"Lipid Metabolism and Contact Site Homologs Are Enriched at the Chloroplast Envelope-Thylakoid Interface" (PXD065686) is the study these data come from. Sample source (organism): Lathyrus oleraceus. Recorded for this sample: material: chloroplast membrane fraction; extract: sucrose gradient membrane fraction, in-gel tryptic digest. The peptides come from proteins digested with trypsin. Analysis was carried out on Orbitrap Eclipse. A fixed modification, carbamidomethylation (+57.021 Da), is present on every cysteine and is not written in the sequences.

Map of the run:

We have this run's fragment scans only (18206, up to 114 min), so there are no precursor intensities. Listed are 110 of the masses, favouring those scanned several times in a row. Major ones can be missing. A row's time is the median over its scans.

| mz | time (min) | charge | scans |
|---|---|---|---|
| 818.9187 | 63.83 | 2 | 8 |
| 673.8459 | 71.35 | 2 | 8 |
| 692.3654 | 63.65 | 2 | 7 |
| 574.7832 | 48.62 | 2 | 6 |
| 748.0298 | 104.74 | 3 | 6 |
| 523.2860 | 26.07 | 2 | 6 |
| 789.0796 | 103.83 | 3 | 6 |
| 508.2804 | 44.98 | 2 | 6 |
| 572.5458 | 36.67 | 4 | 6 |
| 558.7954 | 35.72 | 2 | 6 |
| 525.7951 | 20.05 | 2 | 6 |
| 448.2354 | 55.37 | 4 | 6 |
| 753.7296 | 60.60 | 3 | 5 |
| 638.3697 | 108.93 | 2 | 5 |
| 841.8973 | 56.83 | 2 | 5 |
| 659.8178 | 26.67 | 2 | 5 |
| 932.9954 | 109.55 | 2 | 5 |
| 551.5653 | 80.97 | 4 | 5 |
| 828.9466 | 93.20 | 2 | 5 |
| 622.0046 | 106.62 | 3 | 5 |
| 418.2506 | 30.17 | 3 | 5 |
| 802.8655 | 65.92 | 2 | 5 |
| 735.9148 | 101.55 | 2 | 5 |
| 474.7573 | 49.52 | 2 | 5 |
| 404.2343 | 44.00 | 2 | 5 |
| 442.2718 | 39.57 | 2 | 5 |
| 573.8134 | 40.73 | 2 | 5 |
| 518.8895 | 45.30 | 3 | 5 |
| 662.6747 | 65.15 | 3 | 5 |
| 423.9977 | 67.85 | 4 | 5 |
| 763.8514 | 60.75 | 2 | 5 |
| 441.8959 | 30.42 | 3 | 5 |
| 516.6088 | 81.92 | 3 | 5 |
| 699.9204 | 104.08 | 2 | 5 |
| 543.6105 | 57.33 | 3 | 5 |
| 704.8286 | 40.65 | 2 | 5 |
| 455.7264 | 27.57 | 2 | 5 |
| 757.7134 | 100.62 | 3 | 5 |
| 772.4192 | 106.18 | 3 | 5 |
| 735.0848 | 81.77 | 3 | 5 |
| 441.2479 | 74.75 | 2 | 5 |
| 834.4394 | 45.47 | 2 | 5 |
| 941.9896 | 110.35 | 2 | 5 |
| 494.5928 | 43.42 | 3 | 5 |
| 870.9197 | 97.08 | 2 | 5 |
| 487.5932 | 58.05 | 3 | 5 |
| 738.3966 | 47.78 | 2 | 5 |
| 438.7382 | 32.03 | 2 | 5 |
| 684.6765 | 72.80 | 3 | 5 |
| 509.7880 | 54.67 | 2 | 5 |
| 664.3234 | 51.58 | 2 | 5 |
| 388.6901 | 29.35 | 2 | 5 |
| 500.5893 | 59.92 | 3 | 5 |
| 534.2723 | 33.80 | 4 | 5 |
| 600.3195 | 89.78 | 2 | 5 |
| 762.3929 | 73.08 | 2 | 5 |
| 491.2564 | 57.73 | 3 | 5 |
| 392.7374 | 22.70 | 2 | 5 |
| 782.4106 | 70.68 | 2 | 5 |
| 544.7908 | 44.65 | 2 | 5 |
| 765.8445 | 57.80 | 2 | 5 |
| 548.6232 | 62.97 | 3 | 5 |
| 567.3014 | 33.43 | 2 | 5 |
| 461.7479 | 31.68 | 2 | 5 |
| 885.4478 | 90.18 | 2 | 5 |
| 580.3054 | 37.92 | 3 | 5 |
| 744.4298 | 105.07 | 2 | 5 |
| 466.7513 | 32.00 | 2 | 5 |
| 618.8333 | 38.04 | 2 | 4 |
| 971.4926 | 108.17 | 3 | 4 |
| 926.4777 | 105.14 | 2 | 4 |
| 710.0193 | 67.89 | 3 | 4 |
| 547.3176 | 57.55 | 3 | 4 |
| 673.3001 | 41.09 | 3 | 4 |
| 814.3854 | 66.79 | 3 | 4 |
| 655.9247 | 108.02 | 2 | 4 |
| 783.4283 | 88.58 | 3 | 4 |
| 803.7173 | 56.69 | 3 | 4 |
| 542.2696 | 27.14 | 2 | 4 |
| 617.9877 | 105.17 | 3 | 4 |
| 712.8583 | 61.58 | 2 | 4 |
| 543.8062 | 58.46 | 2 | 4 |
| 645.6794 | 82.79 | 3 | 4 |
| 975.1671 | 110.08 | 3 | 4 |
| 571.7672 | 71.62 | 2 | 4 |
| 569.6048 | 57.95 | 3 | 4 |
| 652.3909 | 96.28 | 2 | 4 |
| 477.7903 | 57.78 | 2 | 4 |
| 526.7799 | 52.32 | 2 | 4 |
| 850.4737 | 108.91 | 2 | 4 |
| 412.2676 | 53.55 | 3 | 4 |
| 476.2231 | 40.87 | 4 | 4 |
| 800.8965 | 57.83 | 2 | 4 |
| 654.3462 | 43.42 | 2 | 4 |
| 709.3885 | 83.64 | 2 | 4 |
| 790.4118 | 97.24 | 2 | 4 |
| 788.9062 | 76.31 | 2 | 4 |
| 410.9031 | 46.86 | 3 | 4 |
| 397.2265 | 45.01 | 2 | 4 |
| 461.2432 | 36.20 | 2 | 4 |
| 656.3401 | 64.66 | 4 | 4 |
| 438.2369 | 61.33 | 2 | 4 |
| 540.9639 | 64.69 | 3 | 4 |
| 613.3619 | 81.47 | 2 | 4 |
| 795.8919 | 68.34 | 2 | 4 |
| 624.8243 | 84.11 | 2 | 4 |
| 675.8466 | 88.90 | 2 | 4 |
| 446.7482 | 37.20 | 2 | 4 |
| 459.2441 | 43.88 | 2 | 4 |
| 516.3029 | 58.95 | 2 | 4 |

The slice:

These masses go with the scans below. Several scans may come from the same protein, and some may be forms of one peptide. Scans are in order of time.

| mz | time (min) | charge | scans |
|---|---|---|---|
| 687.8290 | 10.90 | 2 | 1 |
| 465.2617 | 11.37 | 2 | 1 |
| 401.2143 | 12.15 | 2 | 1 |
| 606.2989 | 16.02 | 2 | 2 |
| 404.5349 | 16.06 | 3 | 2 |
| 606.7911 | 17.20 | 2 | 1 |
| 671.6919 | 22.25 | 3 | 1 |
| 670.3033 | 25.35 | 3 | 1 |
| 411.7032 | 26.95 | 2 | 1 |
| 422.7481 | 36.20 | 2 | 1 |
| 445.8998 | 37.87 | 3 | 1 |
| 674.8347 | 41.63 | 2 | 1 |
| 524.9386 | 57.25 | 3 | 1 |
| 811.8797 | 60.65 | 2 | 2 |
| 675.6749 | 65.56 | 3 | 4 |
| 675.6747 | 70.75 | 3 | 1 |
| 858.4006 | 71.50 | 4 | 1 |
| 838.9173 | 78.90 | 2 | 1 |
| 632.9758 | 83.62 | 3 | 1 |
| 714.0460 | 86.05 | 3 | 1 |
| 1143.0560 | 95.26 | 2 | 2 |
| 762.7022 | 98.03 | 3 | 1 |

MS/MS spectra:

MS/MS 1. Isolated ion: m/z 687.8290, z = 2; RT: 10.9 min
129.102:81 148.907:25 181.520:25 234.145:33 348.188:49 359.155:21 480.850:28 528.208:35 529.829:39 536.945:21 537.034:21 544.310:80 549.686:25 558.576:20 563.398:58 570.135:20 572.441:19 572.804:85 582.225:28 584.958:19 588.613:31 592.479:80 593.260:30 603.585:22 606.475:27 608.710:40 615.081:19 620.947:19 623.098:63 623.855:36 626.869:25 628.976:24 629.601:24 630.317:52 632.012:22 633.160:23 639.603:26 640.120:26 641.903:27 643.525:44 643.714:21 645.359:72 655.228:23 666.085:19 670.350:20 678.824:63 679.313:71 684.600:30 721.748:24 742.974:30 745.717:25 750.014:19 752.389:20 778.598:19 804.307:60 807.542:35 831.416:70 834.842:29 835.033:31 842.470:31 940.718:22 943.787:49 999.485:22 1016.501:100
ID: DDKGQGETPVNSK
ID confidence: almost certain, 99%
Lower-ranked matches: -
From: Translation initiation factor IF-2, chloroplastic (KIW84_010146, A0A9D4YJ53)
Labelled peaks:
m/z 129.10: y1-H2O
m/z 234.15: y2
m/z 348.19: y3
m/z 359.16: b3
m/z 544.31: y5
m/z 572.80: y11(2+)
m/z 630.32: y12(2+)
m/z 645.36: y6
m/z 678.82: parent-H2O(2+)
m/z 679.31: parent-NH3(2+)
m/z 831.42: y8
m/z 999.49: y10-NH3
m/z 1016.50: y10

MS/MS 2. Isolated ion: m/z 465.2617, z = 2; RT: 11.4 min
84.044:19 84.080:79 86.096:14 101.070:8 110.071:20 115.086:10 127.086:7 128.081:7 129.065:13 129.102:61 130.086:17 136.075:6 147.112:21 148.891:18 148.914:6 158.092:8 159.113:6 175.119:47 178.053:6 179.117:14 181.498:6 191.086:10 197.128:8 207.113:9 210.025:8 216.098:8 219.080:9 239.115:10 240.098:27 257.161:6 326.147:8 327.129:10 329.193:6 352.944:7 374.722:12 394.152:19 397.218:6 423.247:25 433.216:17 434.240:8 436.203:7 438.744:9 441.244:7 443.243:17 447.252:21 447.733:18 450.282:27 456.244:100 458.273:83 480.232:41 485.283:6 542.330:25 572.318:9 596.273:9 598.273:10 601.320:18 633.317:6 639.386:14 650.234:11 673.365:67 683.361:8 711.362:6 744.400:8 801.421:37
ID: KGATSGVGPR
ID confidence: almost certain, 99%
Lower-ranked matches: -
From: Translation initiation factor IF-2, chloroplastic (KIW84_010146, A0A9D4YJ53)
Labelled peaks:
m/z 84.08: Imm-K-NH3
m/z 158.09: y1-NH3
m/z 175.12: y1
m/z 257.16: b3
m/z 329.19: y3
m/z 485.28: y5
m/z 572.32: y6
m/z 673.37: y7
m/z 744.40: y8
m/z 801.42: y9

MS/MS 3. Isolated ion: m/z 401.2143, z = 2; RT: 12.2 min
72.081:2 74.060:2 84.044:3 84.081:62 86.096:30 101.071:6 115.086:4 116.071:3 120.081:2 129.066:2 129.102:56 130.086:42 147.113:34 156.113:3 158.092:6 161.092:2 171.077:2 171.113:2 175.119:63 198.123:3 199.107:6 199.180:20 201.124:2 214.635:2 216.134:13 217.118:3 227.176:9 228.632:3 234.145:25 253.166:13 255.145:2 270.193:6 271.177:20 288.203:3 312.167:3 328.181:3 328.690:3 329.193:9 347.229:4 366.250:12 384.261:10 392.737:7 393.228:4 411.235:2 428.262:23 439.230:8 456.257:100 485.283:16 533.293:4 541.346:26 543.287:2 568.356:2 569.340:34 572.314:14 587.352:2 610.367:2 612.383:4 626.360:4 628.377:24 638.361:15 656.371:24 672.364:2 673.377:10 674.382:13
Compared with scan 2, this peptide measures about 128.09 Da lighter. The peaks in common include that scan's y1, y3, y5 and y6. Shifted by that mass: that scan's b3 to 129.07 (b2 here).
ID: GATSGVGPR
ID confidence: almost certain, 99%
Lower-ranked matches: -
From: Translation initiation factor IF-2, chloroplastic (KIW84_010146, A0A9D4YJ53)
Labelled peaks:
m/z 72.08: Imm-V
m/z 74.06: Imm-T
m/z 101.07: a2
m/z 129.07: b2
m/z 158.09: y1-NH3
m/z 175.12: y1
m/z 214.64: y4(2+)
m/z 255.15: y2-NH3
m/z 312.17: y3-NH3
m/z 328.18: y7-H2O(2+)
m/z 329.19: y3
m/z 411.24: y4-NH3
m/z 428.26: y4
m/z 485.28: y5
m/z 572.31: y6

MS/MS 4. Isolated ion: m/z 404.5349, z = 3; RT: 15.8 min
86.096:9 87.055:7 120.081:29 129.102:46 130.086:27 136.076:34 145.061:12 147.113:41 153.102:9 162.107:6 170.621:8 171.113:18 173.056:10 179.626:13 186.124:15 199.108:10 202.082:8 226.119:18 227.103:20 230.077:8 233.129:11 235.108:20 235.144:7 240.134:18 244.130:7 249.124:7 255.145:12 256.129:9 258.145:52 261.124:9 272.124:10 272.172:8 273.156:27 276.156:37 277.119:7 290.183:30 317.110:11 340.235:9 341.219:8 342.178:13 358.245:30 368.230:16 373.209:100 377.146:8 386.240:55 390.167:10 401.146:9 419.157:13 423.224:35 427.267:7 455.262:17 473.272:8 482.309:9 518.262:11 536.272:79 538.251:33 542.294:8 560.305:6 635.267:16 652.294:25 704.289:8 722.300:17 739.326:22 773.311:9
ID: KGSISSNDFEK
ID confidence: almost certain, 99%
Lower-ranked matches: -
From: Outer envelope pore protein 16, chloroplastic (OEP16, Q41050)
Labelled peaks:
m/z 86.10: Imm-L/I
m/z 87.06: Imm-N
m/z 120.08: Imm-F
m/z 129.10: y1-H2O
m/z 130.09: y1-NH3
m/z 145.06: internal GS
m/z 147.11: y1
m/z 186.12: b2
m/z 202.08: internal SN
m/z 230.08: internal ND
m/z 249.12: internal FE-CO
m/z 255.15: b3-H2O
m/z 256.13: b3-NH3
m/z 258.15: y2-H2O
m/z 273.16: b3
m/z 276.16: y2
m/z 277.12: internal FE
m/z 317.11: internal SND
m/z 358.25: a4
m/z 368.23: b4-H2O
m/z 377.15: internal NDF
m/z 386.24: b4
m/z 423.22: y3
m/z 455.26: b5-H2O
m/z 473.27: b5
m/z 538.25: y4
m/z 542.29: b6-H2O
m/z 560.31: b6
m/z 635.27: y5-NH3
m/z 652.29: y5
m/z 722.30: y6-NH3
m/z 739.33: y6

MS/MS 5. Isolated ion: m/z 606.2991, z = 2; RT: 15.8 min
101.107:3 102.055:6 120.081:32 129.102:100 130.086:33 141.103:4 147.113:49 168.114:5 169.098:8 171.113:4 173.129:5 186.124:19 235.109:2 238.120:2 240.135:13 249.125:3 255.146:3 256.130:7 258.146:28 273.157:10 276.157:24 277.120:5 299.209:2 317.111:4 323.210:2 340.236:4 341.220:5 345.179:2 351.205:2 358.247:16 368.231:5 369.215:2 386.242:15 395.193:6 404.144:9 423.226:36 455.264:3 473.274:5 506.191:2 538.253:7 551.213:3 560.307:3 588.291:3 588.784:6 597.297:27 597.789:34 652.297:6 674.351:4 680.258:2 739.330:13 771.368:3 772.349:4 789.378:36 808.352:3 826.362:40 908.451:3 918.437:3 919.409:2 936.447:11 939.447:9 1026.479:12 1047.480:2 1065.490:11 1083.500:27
The same neutral mass as scan 4, at another charge and at about the same time. The peaks in common include scan 4's b5, b6, y1, y2, y3, y4, y5 and y6.
ID: KGSISSNDFEK
ID confidence: almost certain, 99%
Lower-ranked matches: -
From: Outer envelope pore protein 16, chloroplastic (OEP16, Q41050)
Labelled peaks:
m/z 101.11: a1
m/z 102.06: Imm-E
m/z 120.08: Imm-F
m/z 129.10: y1-H2O
m/z 130.09: y1-NH3
m/z 147.11: y1
m/z 168.11: b2-H2O
m/z 169.10: b2-NH3
m/z 186.12: b2
m/z 249.13: internal FE-CO
m/z 255.15: b3-H2O
m/z 256.13: b3-NH3
m/z 258.15: y2-H2O
m/z 273.16: b3
m/z 276.16: y2
m/z 277.12: internal FE
m/z 317.11: internal SND
m/z 345.18: internal GSIS
m/z 358.25: a4
m/z 368.23: b4-H2O
m/z 369.22: b4-NH3
m/z 386.24: b4
m/z 395.19: b8(2+)
m/z 404.14: internal SSND
m/z 423.23: y3
m/z 455.26: b5-H2O
m/z 473.27: b5
m/z 506.19: internal NDFE
m/z 538.25: y4
m/z 560.31: b6
m/z 597.30: parent-H2O(2+)
m/z 597.79: parent-NH3(2+)
m/z 652.30: y5
m/z 674.35: b7
m/z 739.33: y6
m/z 771.37: b8-H2O
m/z 772.35: b8-NH3
m/z 789.38: b8
m/z 808.35: y7-H2O
m/z 826.36: y7
m/z 908.45: a9
m/z 918.44: b9-H2O
m/z 936.45: b9
m/z 939.45: y8
m/z 1026.48: y9
m/z 1047.48: b10-H2O
m/z 1065.49: b10
m/z 1083.50: y10

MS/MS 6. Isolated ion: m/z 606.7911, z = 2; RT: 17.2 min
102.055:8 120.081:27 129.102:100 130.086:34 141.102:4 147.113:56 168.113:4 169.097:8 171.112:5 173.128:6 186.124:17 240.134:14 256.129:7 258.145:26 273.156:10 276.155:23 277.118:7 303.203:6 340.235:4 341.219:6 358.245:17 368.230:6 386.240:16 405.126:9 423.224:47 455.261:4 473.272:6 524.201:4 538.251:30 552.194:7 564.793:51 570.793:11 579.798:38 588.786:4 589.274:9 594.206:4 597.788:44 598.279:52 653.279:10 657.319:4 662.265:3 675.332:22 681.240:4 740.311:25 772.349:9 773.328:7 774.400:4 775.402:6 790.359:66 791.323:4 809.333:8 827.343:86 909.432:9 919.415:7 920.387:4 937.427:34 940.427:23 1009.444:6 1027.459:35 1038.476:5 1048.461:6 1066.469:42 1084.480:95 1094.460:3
Relative to scan 5, the neutral mass is about 0.98 Da heavier. Recurring here: scan 5's b2, b3, b4, b5, y1, y2, y3 and y4. Moved by the same mass: that scan's b7 to 675.33, b8 to 790.36, b9 to 937.43, b10 to 1066.47, y5 to 653.28.
ID: KGSISSN[Deamidated]DFEK
ID confidence: almost certain, 99%
Lower-ranked matches: -
From: Outer envelope pore protein 16, chloroplastic (OEP16, Q41050)
Labelled peaks:
m/z 102.06: Imm-E
m/z 120.08: Imm-F
m/z 129.10: y1-H2O
m/z 130.09: y1-NH3
m/z 147.11: y1
m/z 168.11: b2-H2O
m/z 169.10: b2-NH3
m/z 186.12: b2
m/z 256.13: b3-NH3
m/z 258.15: y2-H2O
m/z 273.16: b3
m/z 276.16: y2
m/z 277.12: internal FE
m/z 358.25: a4
m/z 368.23: b4-H2O
m/z 386.24: b4
m/z 405.13: internal SSN[Deamidated]D
m/z 423.22: y3
m/z 455.26: b5-H2O
m/z 473.27: b5
m/z 538.25: y4
m/z 597.79: parent-H2O(2+)
m/z 598.28: parent-NH3(2+)
m/z 653.28: y5
m/z 657.32: b7-H2O
m/z 675.33: b7
m/z 740.31: y6
m/z 772.35: b8-H2O
m/z 773.33: b8-NH3
m/z 790.36: b8
m/z 809.33: y7-H2O
m/z 827.34: y7
m/z 909.43: a9
m/z 919.42: b9-H2O
m/z 937.43: b9
m/z 940.43: y8
m/z 1009.44: y9-H2O
m/z 1027.46: y9
m/z 1038.48: a10
m/z 1048.46: b10-H2O
m/z 1066.47: b10
m/z 1084.48: y10

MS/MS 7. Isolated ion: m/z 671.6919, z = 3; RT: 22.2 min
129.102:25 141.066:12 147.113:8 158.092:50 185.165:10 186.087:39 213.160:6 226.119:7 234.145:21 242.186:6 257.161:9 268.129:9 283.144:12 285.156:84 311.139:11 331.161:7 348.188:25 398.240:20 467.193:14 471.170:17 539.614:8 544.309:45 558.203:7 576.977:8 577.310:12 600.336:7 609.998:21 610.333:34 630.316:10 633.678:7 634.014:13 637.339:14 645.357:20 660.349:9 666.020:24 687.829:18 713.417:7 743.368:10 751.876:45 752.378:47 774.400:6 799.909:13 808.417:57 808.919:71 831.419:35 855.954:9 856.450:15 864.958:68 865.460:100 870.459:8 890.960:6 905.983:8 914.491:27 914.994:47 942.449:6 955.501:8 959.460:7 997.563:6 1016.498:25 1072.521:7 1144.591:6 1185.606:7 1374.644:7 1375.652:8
Relative to scan 1, the neutral mass is about 638.41 Da heavier. Recurring here: that scan's y2, y3, y5, y6, y8, y10 and y12(2+). Moved by the same mass: that scan's b3 to 997.56 (b9 here).
ID: NAVILKDDKGQGETPVNSK
ID confidence: almost certain, 99%
Lower-ranked matches: -
From: Translation initiation factor IF-2, chloroplastic (KIW84_010146, A0A9D4YJ53)
Labelled peaks:
m/z 129.10: y1-H2O
m/z 147.11: y1
m/z 158.09: a2
m/z 185.17: internal VI-CO
m/z 186.09: b2
m/z 213.16: internal VI
m/z 234.15: y2
m/z 242.19: internal LK
m/z 257.16: a3
m/z 268.13: b3-NH3
m/z 285.16: b3
m/z 331.16: y3-NH3
m/z 348.19: y3
m/z 398.24: b4
m/z 544.31: y5
m/z 576.98: y16(3+)
m/z 577.31: y16(3+) 13C
m/z 610.00: y17(3+)
m/z 610.33: y17(3+) 13C
m/z 630.32: y12(2+)
m/z 633.68: y18(3+)
m/z 634.01: y18(3+) 13C
m/z 645.36: y6
m/z 666.02: parent-NH3(3+)
m/z 687.83: y13(2+)
m/z 743.37: y14-NH3(2+)
m/z 751.88: y14(2+)
m/z 752.38: y14(2+) 13C
m/z 774.40: y7
m/z 799.91: y15-NH3(2+)
m/z 808.42: y15(2+)
m/z 808.92: y15(2+) 13C
m/z 831.42: y8
m/z 855.95: y16-H2O(2+)
m/z 856.45: y16-NH3(2+)
m/z 864.96: y16(2+)
m/z 865.46: y16(2+) 13C
m/z 905.98: y17-NH3(2+)
m/z 914.49: y17(2+)
m/z 914.99: y17(2+) 13C
m/z 942.45: y9-NH3
m/z 997.56: b9
m/z 1016.50: y10
m/z 1144.59: y11
m/z 1374.64: y13
m/z 1375.65: y13 13C

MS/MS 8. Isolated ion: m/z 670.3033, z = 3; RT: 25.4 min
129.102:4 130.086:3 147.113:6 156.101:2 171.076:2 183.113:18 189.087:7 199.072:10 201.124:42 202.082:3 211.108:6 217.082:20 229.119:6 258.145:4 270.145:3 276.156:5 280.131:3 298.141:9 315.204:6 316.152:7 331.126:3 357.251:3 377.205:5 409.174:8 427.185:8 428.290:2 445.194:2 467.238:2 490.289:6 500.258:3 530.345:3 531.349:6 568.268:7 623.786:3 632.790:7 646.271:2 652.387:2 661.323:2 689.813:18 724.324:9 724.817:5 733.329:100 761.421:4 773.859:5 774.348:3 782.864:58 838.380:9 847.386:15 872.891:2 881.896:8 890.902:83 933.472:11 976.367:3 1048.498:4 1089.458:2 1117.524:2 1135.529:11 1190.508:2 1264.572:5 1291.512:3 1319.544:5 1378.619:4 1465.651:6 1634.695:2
ID: EVSEVSNESDGDRDLTEK
ID confidence: almost certain, 99%
Lower-ranked matches: -
From: K(+) efflux antiporter 2 (KIW84_033671, A0A9D4XWH9)
Labelled peaks:
m/z 129.10: y1-H2O
m/z 130.09: y1-NH3
m/z 147.11: y1
m/z 189.09: internal SE-CO
m/z 199.07: internal SE-H2O
m/z 201.12: a2
m/z 202.08: internal SN
m/z 211.11: b2-H2O
m/z 217.08: internal SE
m/z 229.12: b2
m/z 258.15: y2-H2O
m/z 276.16: y2
m/z 298.14: b3-H2O
m/z 316.15: b3
m/z 331.13: internal SNE
m/z 377.21: y3
m/z 427.19: b4-H2O
m/z 445.19: b4
m/z 467.24: y8(2+)
m/z 490.29: y4
m/z 568.27: y10(2+)
m/z 623.79: y11-H2O(2+)
m/z 632.79: y11(2+)
m/z 689.81: y12(2+)
m/z 724.32: y13-H2O(2+)
m/z 724.82: y13-NH3(2+)
m/z 733.33: y13(2+)
m/z 761.42: y6
m/z 773.86: y14-H2O(2+)
m/z 774.35: y14-NH3(2+)
m/z 782.86: y14(2+)
m/z 838.38: y15-H2O(2+)
m/z 847.39: y15(2+)
m/z 881.90: y16-H2O(2+)
m/z 890.90: y16(2+)
m/z 933.47: y8
m/z 1048.50: y9
m/z 1117.52: y10-H2O
m/z 1135.53: y10
m/z 1264.57: y11
m/z 1378.62: y12
m/z 1465.65: y13

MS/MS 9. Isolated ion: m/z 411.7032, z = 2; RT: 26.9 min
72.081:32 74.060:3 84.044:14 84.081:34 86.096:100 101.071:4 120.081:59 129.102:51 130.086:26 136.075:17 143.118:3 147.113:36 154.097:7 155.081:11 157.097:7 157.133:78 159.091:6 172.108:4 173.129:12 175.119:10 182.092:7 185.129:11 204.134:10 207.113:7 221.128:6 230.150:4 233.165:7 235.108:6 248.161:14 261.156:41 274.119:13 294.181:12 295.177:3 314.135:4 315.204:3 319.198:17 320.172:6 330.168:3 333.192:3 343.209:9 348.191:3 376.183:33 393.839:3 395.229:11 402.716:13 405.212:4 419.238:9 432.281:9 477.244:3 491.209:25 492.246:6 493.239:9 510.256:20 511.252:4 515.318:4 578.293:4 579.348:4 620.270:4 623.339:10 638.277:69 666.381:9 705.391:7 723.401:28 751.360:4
ID: ALFDDGGK
ID confidence: almost certain, 99%
Lower-ranked matches: -
From: Translation initiation factor IF-2, chloroplastic (KIW84_010146, A0A9D4YJ53)
Labelled peaks:
m/z 84.08: Imm-K-NH3
m/z 86.10: Imm-L/I
m/z 120.08: Imm-F
m/z 129.10: y1-H2O
m/z 130.09: y1-NH3
m/z 147.11: y1
m/z 157.13: a2
m/z 185.13: b2
m/z 204.13: y2
m/z 261.16: y3
m/z 376.18: y4
m/z 491.21: y5
m/z 620.27: y6-H2O
m/z 638.28: y6
m/z 751.36: y7
Likely also present: VGSFIATK, charge 2, m/z 411.74; its peaks: b2 157.10, y2 248.16, y3 319.20, y4 432.28, y5 579.35, y6 666.38, y7 723.40

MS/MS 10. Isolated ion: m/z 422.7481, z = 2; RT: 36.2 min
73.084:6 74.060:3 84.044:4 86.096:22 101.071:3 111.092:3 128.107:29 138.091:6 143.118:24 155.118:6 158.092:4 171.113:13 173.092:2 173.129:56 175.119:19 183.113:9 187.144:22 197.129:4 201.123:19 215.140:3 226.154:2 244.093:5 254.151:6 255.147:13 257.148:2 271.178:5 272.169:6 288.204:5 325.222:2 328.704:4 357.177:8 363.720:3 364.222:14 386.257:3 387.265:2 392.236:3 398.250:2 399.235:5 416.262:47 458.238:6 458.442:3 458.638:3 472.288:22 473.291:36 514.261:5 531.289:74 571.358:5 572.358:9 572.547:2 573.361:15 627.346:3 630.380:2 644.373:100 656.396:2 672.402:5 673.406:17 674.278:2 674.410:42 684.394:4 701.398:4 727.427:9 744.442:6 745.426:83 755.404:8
ID: VTIDQLR
ID confidence: almost certain, 99%
Lower-ranked matches: -
From: Large ribosomal subunit protein uL11c (KIW84_053169, A0A9D5AIF5)
Labelled peaks:
m/z 74.06: Imm-T
m/z 84.04: Imm-Q-NH3
m/z 86.10: Imm-L/I
m/z 101.07: Imm-Q
m/z 158.09: y1-NH3
m/z 173.13: a2
m/z 175.12: y1
m/z 183.11: b2-H2O
m/z 187.14: internal TI-CO
m/z 197.13: internal TI-H2O
m/z 201.12: b2
m/z 215.14: internal TI
m/z 244.09: internal DQ
m/z 271.18: y2-NH3
m/z 288.20: y2
m/z 357.18: internal IDQ
m/z 398.25: y3-H2O
m/z 399.24: y3-NH3
m/z 416.26: y3
m/z 514.26: y4-NH3
m/z 531.29: y4
m/z 627.35: y5-NH3
m/z 644.37: y5
m/z 745.43: y6

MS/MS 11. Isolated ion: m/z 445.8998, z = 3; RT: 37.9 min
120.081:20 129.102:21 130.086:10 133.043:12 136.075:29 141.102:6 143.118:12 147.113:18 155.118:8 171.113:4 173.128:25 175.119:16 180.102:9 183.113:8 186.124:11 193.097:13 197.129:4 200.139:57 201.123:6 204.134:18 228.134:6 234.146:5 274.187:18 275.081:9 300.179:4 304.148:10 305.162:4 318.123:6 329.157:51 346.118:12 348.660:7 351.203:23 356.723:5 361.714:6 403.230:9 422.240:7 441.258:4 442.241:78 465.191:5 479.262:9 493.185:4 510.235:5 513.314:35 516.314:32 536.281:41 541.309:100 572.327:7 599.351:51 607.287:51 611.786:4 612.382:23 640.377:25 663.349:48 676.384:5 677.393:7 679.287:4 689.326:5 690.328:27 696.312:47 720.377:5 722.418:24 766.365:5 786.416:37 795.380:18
ID: RGDIVVCGGAFGK
ID confidence: almost certain, 99%
Lower-ranked matches: -
From: Translation initiation factor IF-2, chloroplastic (KIW84_010146, A0A9D4YJ53)
Labelled peaks:
m/z 120.08: Imm-F
m/z 129.10: y1-H2O
m/z 130.09: y1-NH3
m/z 133.04: Imm-C(cam)
m/z 147.11: y1
m/z 186.12: y2-H2O
m/z 204.13: y2
m/z 275.08: internal CGG
m/z 329.16: b3
m/z 346.12: internal CGGA
m/z 348.66: y7(2+)
m/z 351.20: y3
m/z 422.24: y4
m/z 442.24: b4
m/z 479.26: y5
m/z 513.31: a5
m/z 536.28: y6
m/z 541.31: b5
m/z 612.38: a6
m/z 640.38: b6
m/z 679.29: y7-NH3
m/z 696.31: y7
m/z 795.38: y8

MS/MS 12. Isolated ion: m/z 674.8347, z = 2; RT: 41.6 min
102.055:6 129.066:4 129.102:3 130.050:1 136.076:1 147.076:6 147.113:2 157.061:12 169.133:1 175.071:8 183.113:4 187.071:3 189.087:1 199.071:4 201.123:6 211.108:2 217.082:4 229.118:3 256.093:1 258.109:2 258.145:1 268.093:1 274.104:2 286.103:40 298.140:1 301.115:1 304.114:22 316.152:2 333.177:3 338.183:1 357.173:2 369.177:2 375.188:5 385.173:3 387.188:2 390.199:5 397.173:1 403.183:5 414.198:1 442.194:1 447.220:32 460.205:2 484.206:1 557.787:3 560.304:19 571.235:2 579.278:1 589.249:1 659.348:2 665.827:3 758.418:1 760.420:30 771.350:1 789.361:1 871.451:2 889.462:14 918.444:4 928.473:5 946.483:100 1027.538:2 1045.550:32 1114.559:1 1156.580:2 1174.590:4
ID: SSEVGESLIGGGEK
ID confidence: almost certain, 99%
Lower-ranked matches: -
From: Translation initiation factor IF-2, chloroplastic (KIW84_010146, A0A9D4YJ53)
Labelled peaks:
m/z 102.06: Imm-E
m/z 129.10: y1-H2O
m/z 147.08: a2
m/z 147.11: y1
m/z 157.06: b2-H2O
m/z 175.07: b2
m/z 183.11: internal SL-H2O
m/z 187.07: internal GE
m/z 189.09: internal SE-CO
m/z 199.07: internal SE-H2O
m/z 201.12: internal SL
m/z 211.11: internal EV-H2O
m/z 217.08: internal SE
m/z 229.12: internal EV
m/z 256.09: internal GES-H2O
m/z 258.15: y2-H2O
m/z 274.10: internal GES
m/z 286.10: b3-H2O
m/z 301.12: internal GGGE
m/z 304.11: b3
m/z 316.15: y3-NH3
m/z 333.18: y3
m/z 375.19: a4
m/z 385.17: b4-H2O
m/z 387.19: internal GESL
m/z 390.20: y4
m/z 403.18: b4
m/z 442.19: b5-H2O
m/z 447.22: y5
m/z 460.21: b5
m/z 560.30: y6
m/z 571.24: b6-H2O
m/z 589.25: b6
m/z 665.83: parent-H2O(2+)
m/z 760.42: y8
m/z 771.35: b8-H2O
m/z 789.36: b8
m/z 871.45: y9-H2O
m/z 889.46: y9
m/z 928.47: y10-H2O
m/z 946.48: y10
m/z 1027.54: y11-H2O
m/z 1045.55: y11
m/z 1156.58: y12-H2O
m/z 1174.59: y12

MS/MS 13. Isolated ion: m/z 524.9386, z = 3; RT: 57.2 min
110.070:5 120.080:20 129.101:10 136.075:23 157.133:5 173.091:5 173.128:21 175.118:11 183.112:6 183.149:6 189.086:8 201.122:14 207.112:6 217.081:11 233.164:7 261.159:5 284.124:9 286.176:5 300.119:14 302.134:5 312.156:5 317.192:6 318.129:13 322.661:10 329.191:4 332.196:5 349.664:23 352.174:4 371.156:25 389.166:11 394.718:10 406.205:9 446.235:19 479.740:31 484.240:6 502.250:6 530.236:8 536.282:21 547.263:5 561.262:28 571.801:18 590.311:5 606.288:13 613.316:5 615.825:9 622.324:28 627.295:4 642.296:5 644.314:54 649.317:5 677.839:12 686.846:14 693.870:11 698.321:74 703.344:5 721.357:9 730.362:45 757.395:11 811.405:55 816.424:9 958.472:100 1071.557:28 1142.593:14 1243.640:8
ID: ISETAIFLHDEAAR
ID confidence: almost certain, 99%
Lower-ranked matches: -
From: K(+) efflux antiporter 2 (KIW84_033671, A0A9D4XWH9)
Labelled peaks:
m/z 110.07: Imm-H
m/z 120.08: Imm-F
m/z 173.09: internal TA
m/z 173.13: a2
m/z 175.12: y1
m/z 183.11: b2-H2O
m/z 189.09: internal SE-CO
m/z 201.12: b2
m/z 217.08: internal SE
m/z 233.16: internal IF-CO
m/z 261.16: internal IF
m/z 284.12: internal ETA-H2O
m/z 286.18: internal TAI
m/z 300.12: internal SET-H2O
m/z 302.13: internal ETA
m/z 312.16: b3-H2O
m/z 317.19: y3
m/z 318.13: internal SET
m/z 332.20: internal AIF
m/z 349.66: y6(2+)
m/z 389.17: internal SETA
m/z 406.21: y7(2+)
m/z 446.24: y4
m/z 479.74: y8(2+)
m/z 484.24: b5-H2O
m/z 502.25: b5
m/z 536.28: y9(2+)
m/z 561.26: y5
m/z 571.80: y10(2+)
m/z 613.32: y11-H2O(2+)
m/z 622.32: y11(2+)
m/z 677.84: y12-H2O(2+)
m/z 686.85: y12(2+)
m/z 698.32: y6
m/z 721.36: y13-H2O(2+)
m/z 730.36: y13(2+)
m/z 811.41: y7
m/z 958.47: y8
m/z 1071.56: y9
m/z 1142.59: y10
m/z 1243.64: y11

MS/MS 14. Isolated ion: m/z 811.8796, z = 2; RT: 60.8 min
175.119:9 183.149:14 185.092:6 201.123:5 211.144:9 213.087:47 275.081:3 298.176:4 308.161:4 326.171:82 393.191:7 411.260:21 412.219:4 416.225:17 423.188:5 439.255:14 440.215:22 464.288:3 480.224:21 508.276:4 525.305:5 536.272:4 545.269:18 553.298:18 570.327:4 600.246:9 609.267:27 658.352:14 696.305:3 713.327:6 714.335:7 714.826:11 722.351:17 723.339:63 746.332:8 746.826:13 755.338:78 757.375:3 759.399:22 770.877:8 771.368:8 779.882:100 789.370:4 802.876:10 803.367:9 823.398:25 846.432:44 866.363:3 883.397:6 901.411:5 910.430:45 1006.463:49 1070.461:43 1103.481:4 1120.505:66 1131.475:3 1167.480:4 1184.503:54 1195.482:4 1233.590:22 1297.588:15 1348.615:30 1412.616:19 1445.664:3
ID: LPDLNCSTIESAM[Oxidation]R
ID confidence: almost certain, 99%
Lower-ranked matches: -
From: Large ribosomal subunit protein uL11c (KIW84_053169, A0A9D5AIF5)
Labelled peaks:
m/z 175.12: y1
m/z 183.15: a2
m/z 185.09: internal PD-CO
m/z 211.14: b2
m/z 213.09: internal PD
m/z 275.08: internal NC
m/z 298.18: a3
m/z 308.16: b3-H2O
m/z 326.17: b3
m/z 393.19: y3
m/z 411.26: a4
m/z 416.23: y4-CH4SO
m/z 439.26: b4
m/z 440.22: internal PDLN
m/z 480.22: y4
m/z 525.31: a5
m/z 536.27: b5-NH3
m/z 545.27: y5-CH4SO
m/z 553.30: b5
m/z 600.25: internal PDLNC
m/z 609.27: y5
m/z 658.35: y6-CH4SO
m/z 696.31: b6-NH3
m/z 713.33: b6
m/z 722.35: y6
m/z 723.34: y13-CH4SO(2+)
m/z 746.33: y13-H2O(2+)
m/z 746.83: y13-NH3(2+)
m/z 755.34: y13(2+)
m/z 759.40: y7-CH4SO
m/z 779.88: parent-CH4SO(2+)
m/z 802.88: parent-H2O(2+)
m/z 803.37: parent-NH3(2+)
m/z 823.40: y7
m/z 846.43: y8-CH4SO
m/z 883.40: b8-H2O
m/z 901.41: b8
m/z 910.43: y8
m/z 1006.46: y9-CH4SO
m/z 1070.46: y9
m/z 1120.51: y10-CH4SO
m/z 1167.48: y10-NH3
m/z 1184.50: y10
m/z 1233.59: y11-CH4SO
m/z 1297.59: y11
m/z 1348.62: y12-CH4SO
m/z 1412.62: y12
m/z 1445.66: y13-CH4SO

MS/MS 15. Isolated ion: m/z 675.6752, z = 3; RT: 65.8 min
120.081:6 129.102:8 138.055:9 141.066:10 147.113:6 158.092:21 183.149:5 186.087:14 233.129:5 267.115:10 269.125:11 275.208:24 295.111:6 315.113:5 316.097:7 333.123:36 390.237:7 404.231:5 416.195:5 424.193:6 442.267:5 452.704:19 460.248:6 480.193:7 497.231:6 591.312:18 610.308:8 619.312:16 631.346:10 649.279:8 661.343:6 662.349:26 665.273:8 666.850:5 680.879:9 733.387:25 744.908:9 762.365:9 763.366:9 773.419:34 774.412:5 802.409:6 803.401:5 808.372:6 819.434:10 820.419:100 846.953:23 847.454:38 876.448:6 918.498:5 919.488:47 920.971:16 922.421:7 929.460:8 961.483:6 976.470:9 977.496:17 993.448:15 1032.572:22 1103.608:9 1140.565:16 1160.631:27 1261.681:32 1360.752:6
ID: NAM[Oxidation]FGGAVTGALVSAASNN[Deamidated]KK
ID confidence: highly likely, 95%
Lower-ranked matches: -
From: Outer envelope pore protein 16, chloroplastic (OEP16, Q41050)
Labelled peaks:
m/z 120.08: Imm-F
m/z 129.10: y1-H2O
m/z 147.11: y1
m/z 158.09: a2
m/z 186.09: b2
m/z 267.12: internal M[Oxidation]F-CO
m/z 269.13: b3-CH4SO
m/z 275.21: y2
m/z 295.11: internal M[Oxidation]F
m/z 315.11: b3-H2O
m/z 316.10: b3-NH3
m/z 333.12: b3
m/z 390.24: y3
m/z 416.20: b4-CH4SO
m/z 460.25: y9(2+)
m/z 480.19: b4
m/z 591.31: y5
m/z 631.35: y13(2+)
m/z 662.35: y6
m/z 665.27: b7
m/z 680.88: y14(2+)
m/z 733.39: y7
m/z 744.91: y16(2+)
m/z 773.42: y17(2+)
m/z 802.41: y8-H2O
m/z 820.42: y8
m/z 846.95: y18(2+)
m/z 847.45: y18(2+) 13C
m/z 919.49: y9
m/z 922.42: b10
m/z 993.45: b11
m/z 1032.57: y10
m/z 1103.61: y11
m/z 1160.63: y12
m/z 1261.68: y13
m/z 1360.75: y14

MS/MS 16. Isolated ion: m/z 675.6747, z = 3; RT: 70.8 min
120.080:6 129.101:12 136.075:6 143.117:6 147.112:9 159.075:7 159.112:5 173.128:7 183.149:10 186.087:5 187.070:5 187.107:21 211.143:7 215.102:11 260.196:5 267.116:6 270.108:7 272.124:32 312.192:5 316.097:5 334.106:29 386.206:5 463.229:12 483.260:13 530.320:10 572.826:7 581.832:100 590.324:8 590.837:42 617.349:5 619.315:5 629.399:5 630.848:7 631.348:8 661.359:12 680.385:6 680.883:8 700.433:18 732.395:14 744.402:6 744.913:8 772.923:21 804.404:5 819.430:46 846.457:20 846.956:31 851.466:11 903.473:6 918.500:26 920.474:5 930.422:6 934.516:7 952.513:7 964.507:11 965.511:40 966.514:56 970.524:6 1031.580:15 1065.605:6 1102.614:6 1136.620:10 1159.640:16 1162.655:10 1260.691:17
ID: N[Deamidated]AM[Oxidation]FGGAVTGALVSAASNNKK
ID confidence: highly likely, 95%
Lower-ranked matches: -
From: Outer envelope pore protein 16, chloroplastic (OEP16, Q41050)
Labelled peaks:
m/z 120.08: Imm-F
m/z 129.10: y1-H2O
m/z 147.11: y1
m/z 159.08: a2
m/z 186.09: internal GGA
m/z 187.07: b2
m/z 270.11: b3-CH4SO
m/z 316.10: b3-H2O
m/z 334.11: b3
m/z 590.32: y5
m/z 630.85: y13(2+)
m/z 631.35: y13(2+) 13C
m/z 661.36: y6
m/z 680.39: y14(2+)
m/z 680.88: y14(2+) 13C
m/z 732.40: y7
m/z 744.40: y16(2+)
m/z 772.92: y17(2+)
m/z 819.43: y8
m/z 846.46: y18(2+)
m/z 846.96: y18(2+) 13C
m/z 918.50: y9
m/z 1031.58: y10
m/z 1102.61: y11
m/z 1159.64: y12
m/z 1260.69: y13

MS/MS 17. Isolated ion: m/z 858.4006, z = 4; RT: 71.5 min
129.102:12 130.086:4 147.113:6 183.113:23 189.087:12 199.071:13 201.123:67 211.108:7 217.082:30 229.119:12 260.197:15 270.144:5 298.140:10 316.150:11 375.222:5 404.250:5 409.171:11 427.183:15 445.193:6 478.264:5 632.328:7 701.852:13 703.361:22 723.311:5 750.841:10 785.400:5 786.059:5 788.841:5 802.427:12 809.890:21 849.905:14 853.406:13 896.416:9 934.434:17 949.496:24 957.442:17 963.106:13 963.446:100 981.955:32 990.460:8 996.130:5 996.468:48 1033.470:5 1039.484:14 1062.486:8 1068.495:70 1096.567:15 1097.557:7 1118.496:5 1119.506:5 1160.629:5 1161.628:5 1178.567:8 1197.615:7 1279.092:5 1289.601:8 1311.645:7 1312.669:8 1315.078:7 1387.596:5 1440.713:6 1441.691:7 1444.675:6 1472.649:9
Compared with scan 8, this peptide measures about 1421.69 Da heavier. Shared peaks include scan 8's b2, b3, b4 and y1. Moved by the same mass, divided by the ion's charge: that scan's y10(2+) to 1279.09 (y22(2+) here).
ID: EVSEVSNESDGDRDLTEKENTFFVAQEDIK
ID confidence: almost certain, 99%
Lower-ranked matches: -
From: K(+) efflux antiporter 2 (KIW84_033671, A0A9D4XWH9)
Labelled peaks:
m/z 129.10: y1-H2O
m/z 130.09: y1-NH3
m/z 147.11: y1
m/z 201.12: a2
m/z 211.11: b2-H2O
m/z 229.12: b2
m/z 260.20: y2
m/z 298.14: b3-H2O
m/z 316.15: b3
m/z 375.22: y3
m/z 427.18: b4-H2O
m/z 445.19: b4
m/z 632.33: y5
m/z 703.36: y6
m/z 785.40: y7-NH3
m/z 802.43: y7
m/z 949.50: y8
m/z 963.11: y25(3+)
m/z 996.13: y26(3+)
m/z 1096.57: y9
m/z 1197.62: y10
m/z 1279.09: y22(2+)
m/z 1311.65: y11
m/z 1315.08: b23(2+)
m/z 1440.71: y12

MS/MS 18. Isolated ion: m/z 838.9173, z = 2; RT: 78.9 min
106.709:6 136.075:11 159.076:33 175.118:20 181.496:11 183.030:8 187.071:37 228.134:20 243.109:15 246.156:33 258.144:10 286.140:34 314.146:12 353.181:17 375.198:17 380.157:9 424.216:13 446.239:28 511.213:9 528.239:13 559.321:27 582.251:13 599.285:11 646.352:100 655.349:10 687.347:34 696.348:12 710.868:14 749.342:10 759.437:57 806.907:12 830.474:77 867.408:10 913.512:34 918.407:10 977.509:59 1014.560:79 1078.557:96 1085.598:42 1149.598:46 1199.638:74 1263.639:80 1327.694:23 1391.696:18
ID: DAVQNATM[Oxidation]ALSLAEAR
ID confidence: almost certain, 99%
Lower-ranked matches: -
From: K(+) efflux antiporter 2 (KIW84_033671, A0A9D4XWH9)
Labelled peaks:
m/z 159.08: a2
m/z 175.12: y1
m/z 187.07: b2
m/z 228.13: internal VQ
m/z 243.11: internal QN
m/z 246.16: y2
m/z 258.14: a3
m/z 286.14: b3
m/z 314.15: internal QNA
m/z 375.20: y3
m/z 446.24: y4
m/z 511.21: b5-NH3
m/z 528.24: b5
m/z 559.32: y5
m/z 582.25: b6-NH3
m/z 599.29: b6
m/z 646.35: y6
m/z 687.35: y13-H2O(2+)
m/z 696.35: y13(2+)
m/z 759.44: y7
m/z 830.47: y8
m/z 913.51: y9-CH4SO
m/z 918.41: b9
m/z 977.51: y9
m/z 1014.56: y10-CH4SO
m/z 1078.56: y10
m/z 1085.60: y11-CH4SO
m/z 1149.60: y11
m/z 1199.64: y12-CH4SO
m/z 1263.64: y12
m/z 1327.69: y13-CH4SO
m/z 1391.70: y13

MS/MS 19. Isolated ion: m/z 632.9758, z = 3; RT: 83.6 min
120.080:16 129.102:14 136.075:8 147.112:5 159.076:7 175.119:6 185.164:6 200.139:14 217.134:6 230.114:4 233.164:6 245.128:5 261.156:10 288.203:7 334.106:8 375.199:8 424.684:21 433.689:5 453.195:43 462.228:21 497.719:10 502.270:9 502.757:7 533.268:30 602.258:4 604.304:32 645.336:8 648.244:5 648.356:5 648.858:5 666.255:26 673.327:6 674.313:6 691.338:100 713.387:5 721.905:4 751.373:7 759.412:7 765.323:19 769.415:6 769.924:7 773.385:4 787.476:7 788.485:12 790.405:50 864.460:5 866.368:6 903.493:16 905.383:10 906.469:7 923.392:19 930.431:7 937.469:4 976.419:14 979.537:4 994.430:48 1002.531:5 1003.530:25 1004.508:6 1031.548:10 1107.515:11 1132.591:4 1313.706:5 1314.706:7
Compared with scan 16, the neutral mass is about 128.10 Da lighter. The peaks in common include that scan's b3 and y1. Moved by the same mass: scan 16's y5 to 462.23 (y4 here), y6 to 533.27 (y5 here), y7 to 604.30 (y6 here), y8 to 691.34 (y7 here), y9 to 790.41 (y8 here).
ID: N[Deamidated]AM[Oxidation]FGGAVTGALVSAASNNK
ID confidence: almost certain, 99%
Lower-ranked matches: -
From: Outer envelope pore protein 16, chloroplastic (OEP16, Q41050)
Labelled peaks:
m/z 120.08: Imm-F
m/z 129.10: y1-H2O
m/z 147.11: y1
m/z 159.08: a2
m/z 230.11: internal TGA
m/z 261.16: y2
m/z 334.11: b3
m/z 375.20: y3
m/z 462.23: y4
m/z 533.27: y5
m/z 602.26: b7-CH4SO
m/z 604.30: y6
m/z 648.24: b7-H2O
m/z 666.26: b7
m/z 673.33: y7-H2O
m/z 674.31: y7-NH3
m/z 691.34: y7
m/z 765.32: b8
m/z 773.39: y8-NH3
m/z 790.41: y8
m/z 866.37: b9
m/z 903.49: y9
m/z 905.38: b10-H2O
m/z 923.39: b10
m/z 930.43: b11-CH4SO
m/z 976.42: b11-H2O
m/z 994.43: b11
m/z 1031.55: y11
m/z 1107.52: b12
m/z 1132.59: y12

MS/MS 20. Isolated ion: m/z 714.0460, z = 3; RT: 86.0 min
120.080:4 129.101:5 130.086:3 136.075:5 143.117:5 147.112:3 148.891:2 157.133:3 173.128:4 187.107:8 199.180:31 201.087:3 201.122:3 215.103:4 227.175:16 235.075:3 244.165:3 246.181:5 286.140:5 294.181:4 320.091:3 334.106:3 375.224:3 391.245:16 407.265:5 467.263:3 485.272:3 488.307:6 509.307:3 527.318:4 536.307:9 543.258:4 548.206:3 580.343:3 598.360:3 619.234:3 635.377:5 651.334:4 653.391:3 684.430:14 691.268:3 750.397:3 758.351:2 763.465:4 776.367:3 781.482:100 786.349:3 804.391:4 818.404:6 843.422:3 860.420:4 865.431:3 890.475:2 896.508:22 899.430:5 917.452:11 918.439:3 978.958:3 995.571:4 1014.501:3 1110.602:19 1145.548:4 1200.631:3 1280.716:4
ID: IIAGTAAN[Deamidated]M[Oxidation]GIDVDPPVLEVK
ID confidence: almost certain, 99%
Lower-ranked matches: -
From: Large ribosomal subunit protein uL11c (KIW84_053169, A0A9D5AIF5)
Labelled peaks:
m/z 129.10: y1-H2O
m/z 130.09: y1-NH3
m/z 147.11: y1
m/z 187.11: internal DV-CO
m/z 199.18: a2
m/z 215.10: internal DV
m/z 227.18: b2
m/z 246.18: y2
m/z 286.14: internal GID
m/z 294.18: internal PPV
m/z 320.09: internal N[Deamidated]M[Oxidation]G
m/z 334.11: internal AN[Deamidated]M[Oxidation]
m/z 375.22: y3
m/z 391.25: y7(2+)
m/z 407.27: internal PPVL
m/z 488.31: y4
m/z 509.31: b6-H2O
m/z 527.32: b6
m/z 536.31: internal PPVLE
m/z 580.34: b7-H2O
m/z 598.36: b7
m/z 635.38: internal PPVLEV
m/z 684.43: y6
m/z 763.47: y7-H2O
m/z 781.48: y7
m/z 860.42: b9
m/z 896.51: y8
m/z 899.43: b10-H2O
m/z 995.57: y9
m/z 1110.60: y10
m/z 1145.55: b12
m/z 1280.72: y12

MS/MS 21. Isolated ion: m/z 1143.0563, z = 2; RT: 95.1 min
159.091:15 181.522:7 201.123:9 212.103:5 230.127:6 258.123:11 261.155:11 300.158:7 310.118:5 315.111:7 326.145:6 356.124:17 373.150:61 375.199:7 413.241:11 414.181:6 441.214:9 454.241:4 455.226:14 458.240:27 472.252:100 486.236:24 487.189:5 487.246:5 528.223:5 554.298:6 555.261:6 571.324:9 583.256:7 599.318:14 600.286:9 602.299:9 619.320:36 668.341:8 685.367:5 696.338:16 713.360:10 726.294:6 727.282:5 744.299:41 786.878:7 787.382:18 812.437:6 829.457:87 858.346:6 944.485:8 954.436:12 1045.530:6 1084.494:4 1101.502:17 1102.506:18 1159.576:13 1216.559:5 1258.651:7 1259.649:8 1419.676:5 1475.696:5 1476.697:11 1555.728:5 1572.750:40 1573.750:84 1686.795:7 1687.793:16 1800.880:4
ID: WADILNPGCVNTDPIFPNNK
ID confidence: almost certain, 99%
Lower-ranked matches: -
From: Chlorophyll a-b binding protein, chloroplastic (lhaB, Q41038)
Labelled peaks:
m/z 159.09: Imm-W
m/z 212.10: internal NP
m/z 230.13: a2
m/z 258.12: b2
m/z 261.16: y2
m/z 300.16: internal ADI
m/z 315.11: internal PGC
m/z 326.15: internal PNN
m/z 373.15: b3
m/z 375.20: y3
m/z 413.24: internal ADIL
m/z 414.18: internal PGCV
m/z 454.24: y4-H2O
m/z 455.23: y4-NH3
m/z 458.24: a4
m/z 472.25: y4
m/z 486.24: b4
m/z 528.22: internal PGCVN
m/z 571.32: a5
m/z 599.32: b5
m/z 602.30: y5-NH3
m/z 619.32: y5
m/z 685.37: a6
m/z 696.34: b6-NH3
m/z 713.36: b6
m/z 786.88: y14(2+)
m/z 812.44: y7-NH3
m/z 829.46: y7
m/z 944.49: y8
m/z 1045.53: y9
m/z 1159.58: y10
m/z 1258.65: y11
m/z 1259.65: y11 13C
m/z 1475.70: y13
m/z 1555.73: y14-NH3
m/z 1572.75: y14
m/z 1686.80: y15

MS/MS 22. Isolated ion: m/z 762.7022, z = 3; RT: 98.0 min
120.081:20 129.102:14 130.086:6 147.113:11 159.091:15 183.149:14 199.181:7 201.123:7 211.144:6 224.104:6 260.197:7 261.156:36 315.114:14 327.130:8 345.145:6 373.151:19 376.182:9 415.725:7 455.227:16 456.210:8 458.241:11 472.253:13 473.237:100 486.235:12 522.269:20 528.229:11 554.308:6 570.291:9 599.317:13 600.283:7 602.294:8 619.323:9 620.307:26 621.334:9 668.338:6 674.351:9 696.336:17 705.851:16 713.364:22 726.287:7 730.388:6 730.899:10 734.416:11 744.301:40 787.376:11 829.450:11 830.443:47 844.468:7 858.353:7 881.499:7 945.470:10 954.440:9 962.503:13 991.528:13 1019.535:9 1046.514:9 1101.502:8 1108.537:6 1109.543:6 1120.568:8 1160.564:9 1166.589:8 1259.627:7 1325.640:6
Against scan 21, this peptide measures about 0.99 Da heavier. The peaks in common include scan 21's b3, b4, b5, b6 and y2. Moved by the same mass: that scan's y3 to 376.18, y4 to 473.24, y5 to 620.31, y7 to 830.44, y8 to 945.47.
ID: WADILNPGCVNTDPIFPN[Deamidated]NK
ID confidence: highly likely, 95%
Lower-ranked matches: WADILNPGCVNTDPIFPNN[Deamidated]K, less likely, 5%
The site of the modification is ambiguous.
From: Chlorophyll a-b binding protein, chloroplastic (lhaB, Q41038)
Labelled peaks for the first candidate:
m/z 120.08: Imm-F
m/z 129.10: y1-H2O
m/z 130.09: y1-NH3
m/z 147.11: y1
m/z 159.09: Imm-W
m/z 183.15: internal PI-CO
m/z 211.14: internal PI
m/z 261.16: y2
m/z 315.11: internal PGC
m/z 327.13: internal PN[Deamidated]N
m/z 373.15: b3
m/z 376.18: y3
m/z 415.73: y7(2+)
m/z 455.23: y4-H2O
m/z 456.21: y4-NH3
m/z 458.24: a4
m/z 473.24: y4
m/z 486.24: b4
m/z 528.23: internal PGCVN
m/z 570.29: internal PIFPN[Deamidated]
m/z 599.32: b5
m/z 620.31: y5
m/z 696.34: b6-NH3
m/z 713.36: b6
m/z 787.38: y14(2+)
m/z 830.44: y7
m/z 945.47: y8
m/z 1046.51: y9
m/z 1108.54: b10-H2O
m/z 1109.54: b10-H2O 13C
m/z 1160.56: y10
m/z 1259.63: y11

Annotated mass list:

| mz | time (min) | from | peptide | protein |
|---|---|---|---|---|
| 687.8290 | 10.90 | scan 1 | DDKGQGETPVNSK | Translation initiation factor IF-2, chloroplastic (A0A9D4YJ53) |
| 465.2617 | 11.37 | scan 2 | KGATSGVGPR | Translation initiation factor IF-2, chloroplastic (A0A9D4YJ53) |
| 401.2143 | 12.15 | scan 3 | GATSGVGPR | Translation initiation factor IF-2, chloroplastic (A0A9D4YJ53) |
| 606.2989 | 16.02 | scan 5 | KGSISSNDFEK | OEP16 |
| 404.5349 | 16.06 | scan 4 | KGSISSNDFEK | OEP16 |
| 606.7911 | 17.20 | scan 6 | KGSISSN[Deamidated]DFEK | OEP16 |
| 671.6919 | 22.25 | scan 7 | NAVILKDDKGQGETPVNSK | Translation initiation factor IF-2, chloroplastic (A0A9D4YJ53) |
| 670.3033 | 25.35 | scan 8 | EVSEVSNESDGDRDLTEK | K(+) efflux antiporter 2 (A0A9D4XWH9) |
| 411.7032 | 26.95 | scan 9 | ALFDDGGK | Translation initiation factor IF-2, chloroplastic (A0A9D4YJ53) |
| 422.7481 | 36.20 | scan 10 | VTIDQLR | Large ribosomal subunit protein uL11c (A0A9D5AIF5) |
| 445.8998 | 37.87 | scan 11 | RGDIVVCGGAFGK | Translation initiation factor IF-2, chloroplastic (A0A9D4YJ53) |
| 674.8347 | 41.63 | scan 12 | SSEVGESLIGGGEK | Translation initiation factor IF-2, chloroplastic (A0A9D4YJ53) |
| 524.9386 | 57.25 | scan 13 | ISETAIFLHDEAAR | K(+) efflux antiporter 2 (A0A9D4XWH9) |
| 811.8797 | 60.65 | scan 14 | LPDLNCSTIESAM[Oxidation]R | Large ribosomal subunit protein uL11c (A0A9D5AIF5) |
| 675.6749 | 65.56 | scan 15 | NAM[Oxidation]FGGAVTGALVSAASNN[Deamidated]KK | OEP16 |
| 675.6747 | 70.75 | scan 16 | N[Deamidated]AM[Oxidation]FGGAVTGALVSAASNNKK | OEP16 |
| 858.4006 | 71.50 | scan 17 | EVSEVSNESDGDRDLTEKENTFFVAQEDIK | K(+) efflux antiporter 2 (A0A9D4XWH9) |
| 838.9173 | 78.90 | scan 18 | DAVQNATM[Oxidation]ALSLAEAR | K(+) efflux antiporter 2 (A0A9D4XWH9) |
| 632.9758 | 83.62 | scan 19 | N[Deamidated]AM[Oxidation]FGGAVTGALVSAASNNK | OEP16 |
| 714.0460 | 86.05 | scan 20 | IIAGTAAN[Deamidated]M[Oxidation]GIDVDPPVLEVK | Large ribosomal subunit protein uL11c (A0A9D5AIF5) |
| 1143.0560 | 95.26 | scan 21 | WADILNPGCVNTDPIFPNNK | lhaB |
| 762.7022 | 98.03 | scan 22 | WADILNPGCVNTDPIFPN[Deamidated]NK (site uncertain) | lhaB |

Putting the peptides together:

- Scans 1, 2, 3, 7, 9, 11 and 12: 7 peptides of Translation initiation factor IF-2, chloroplastic (KIW84_010146, A0A9D4YJ53). These scans cover residues 236-249, 287-305, 353-362, 703-715 and 718-725 of its 1022 residues.
- Scans 4, 5, 6, 15, 16 and 19: 3 peptides of Outer envelope pore protein 16, chloroplastic (OEP16, Q41050). These scans cover residues 55-65 and 102-122 of its 146 residues.
- Scans 8, 13, 17 and 18: 4 peptides of K(+) efflux antiporter 2 (KIW84_033671, A0A9D4XWH9). These scans cover residues 194-207, 231-246 and 259-288 of its 1199 residues.
- Scans 10, 14 and 20: 3 peptides of Large ribosomal subunit protein uL11c (KIW84_053169, A0A9D5AIF5). These scans cover residues 170-176 and 183-217 of its 222 residues.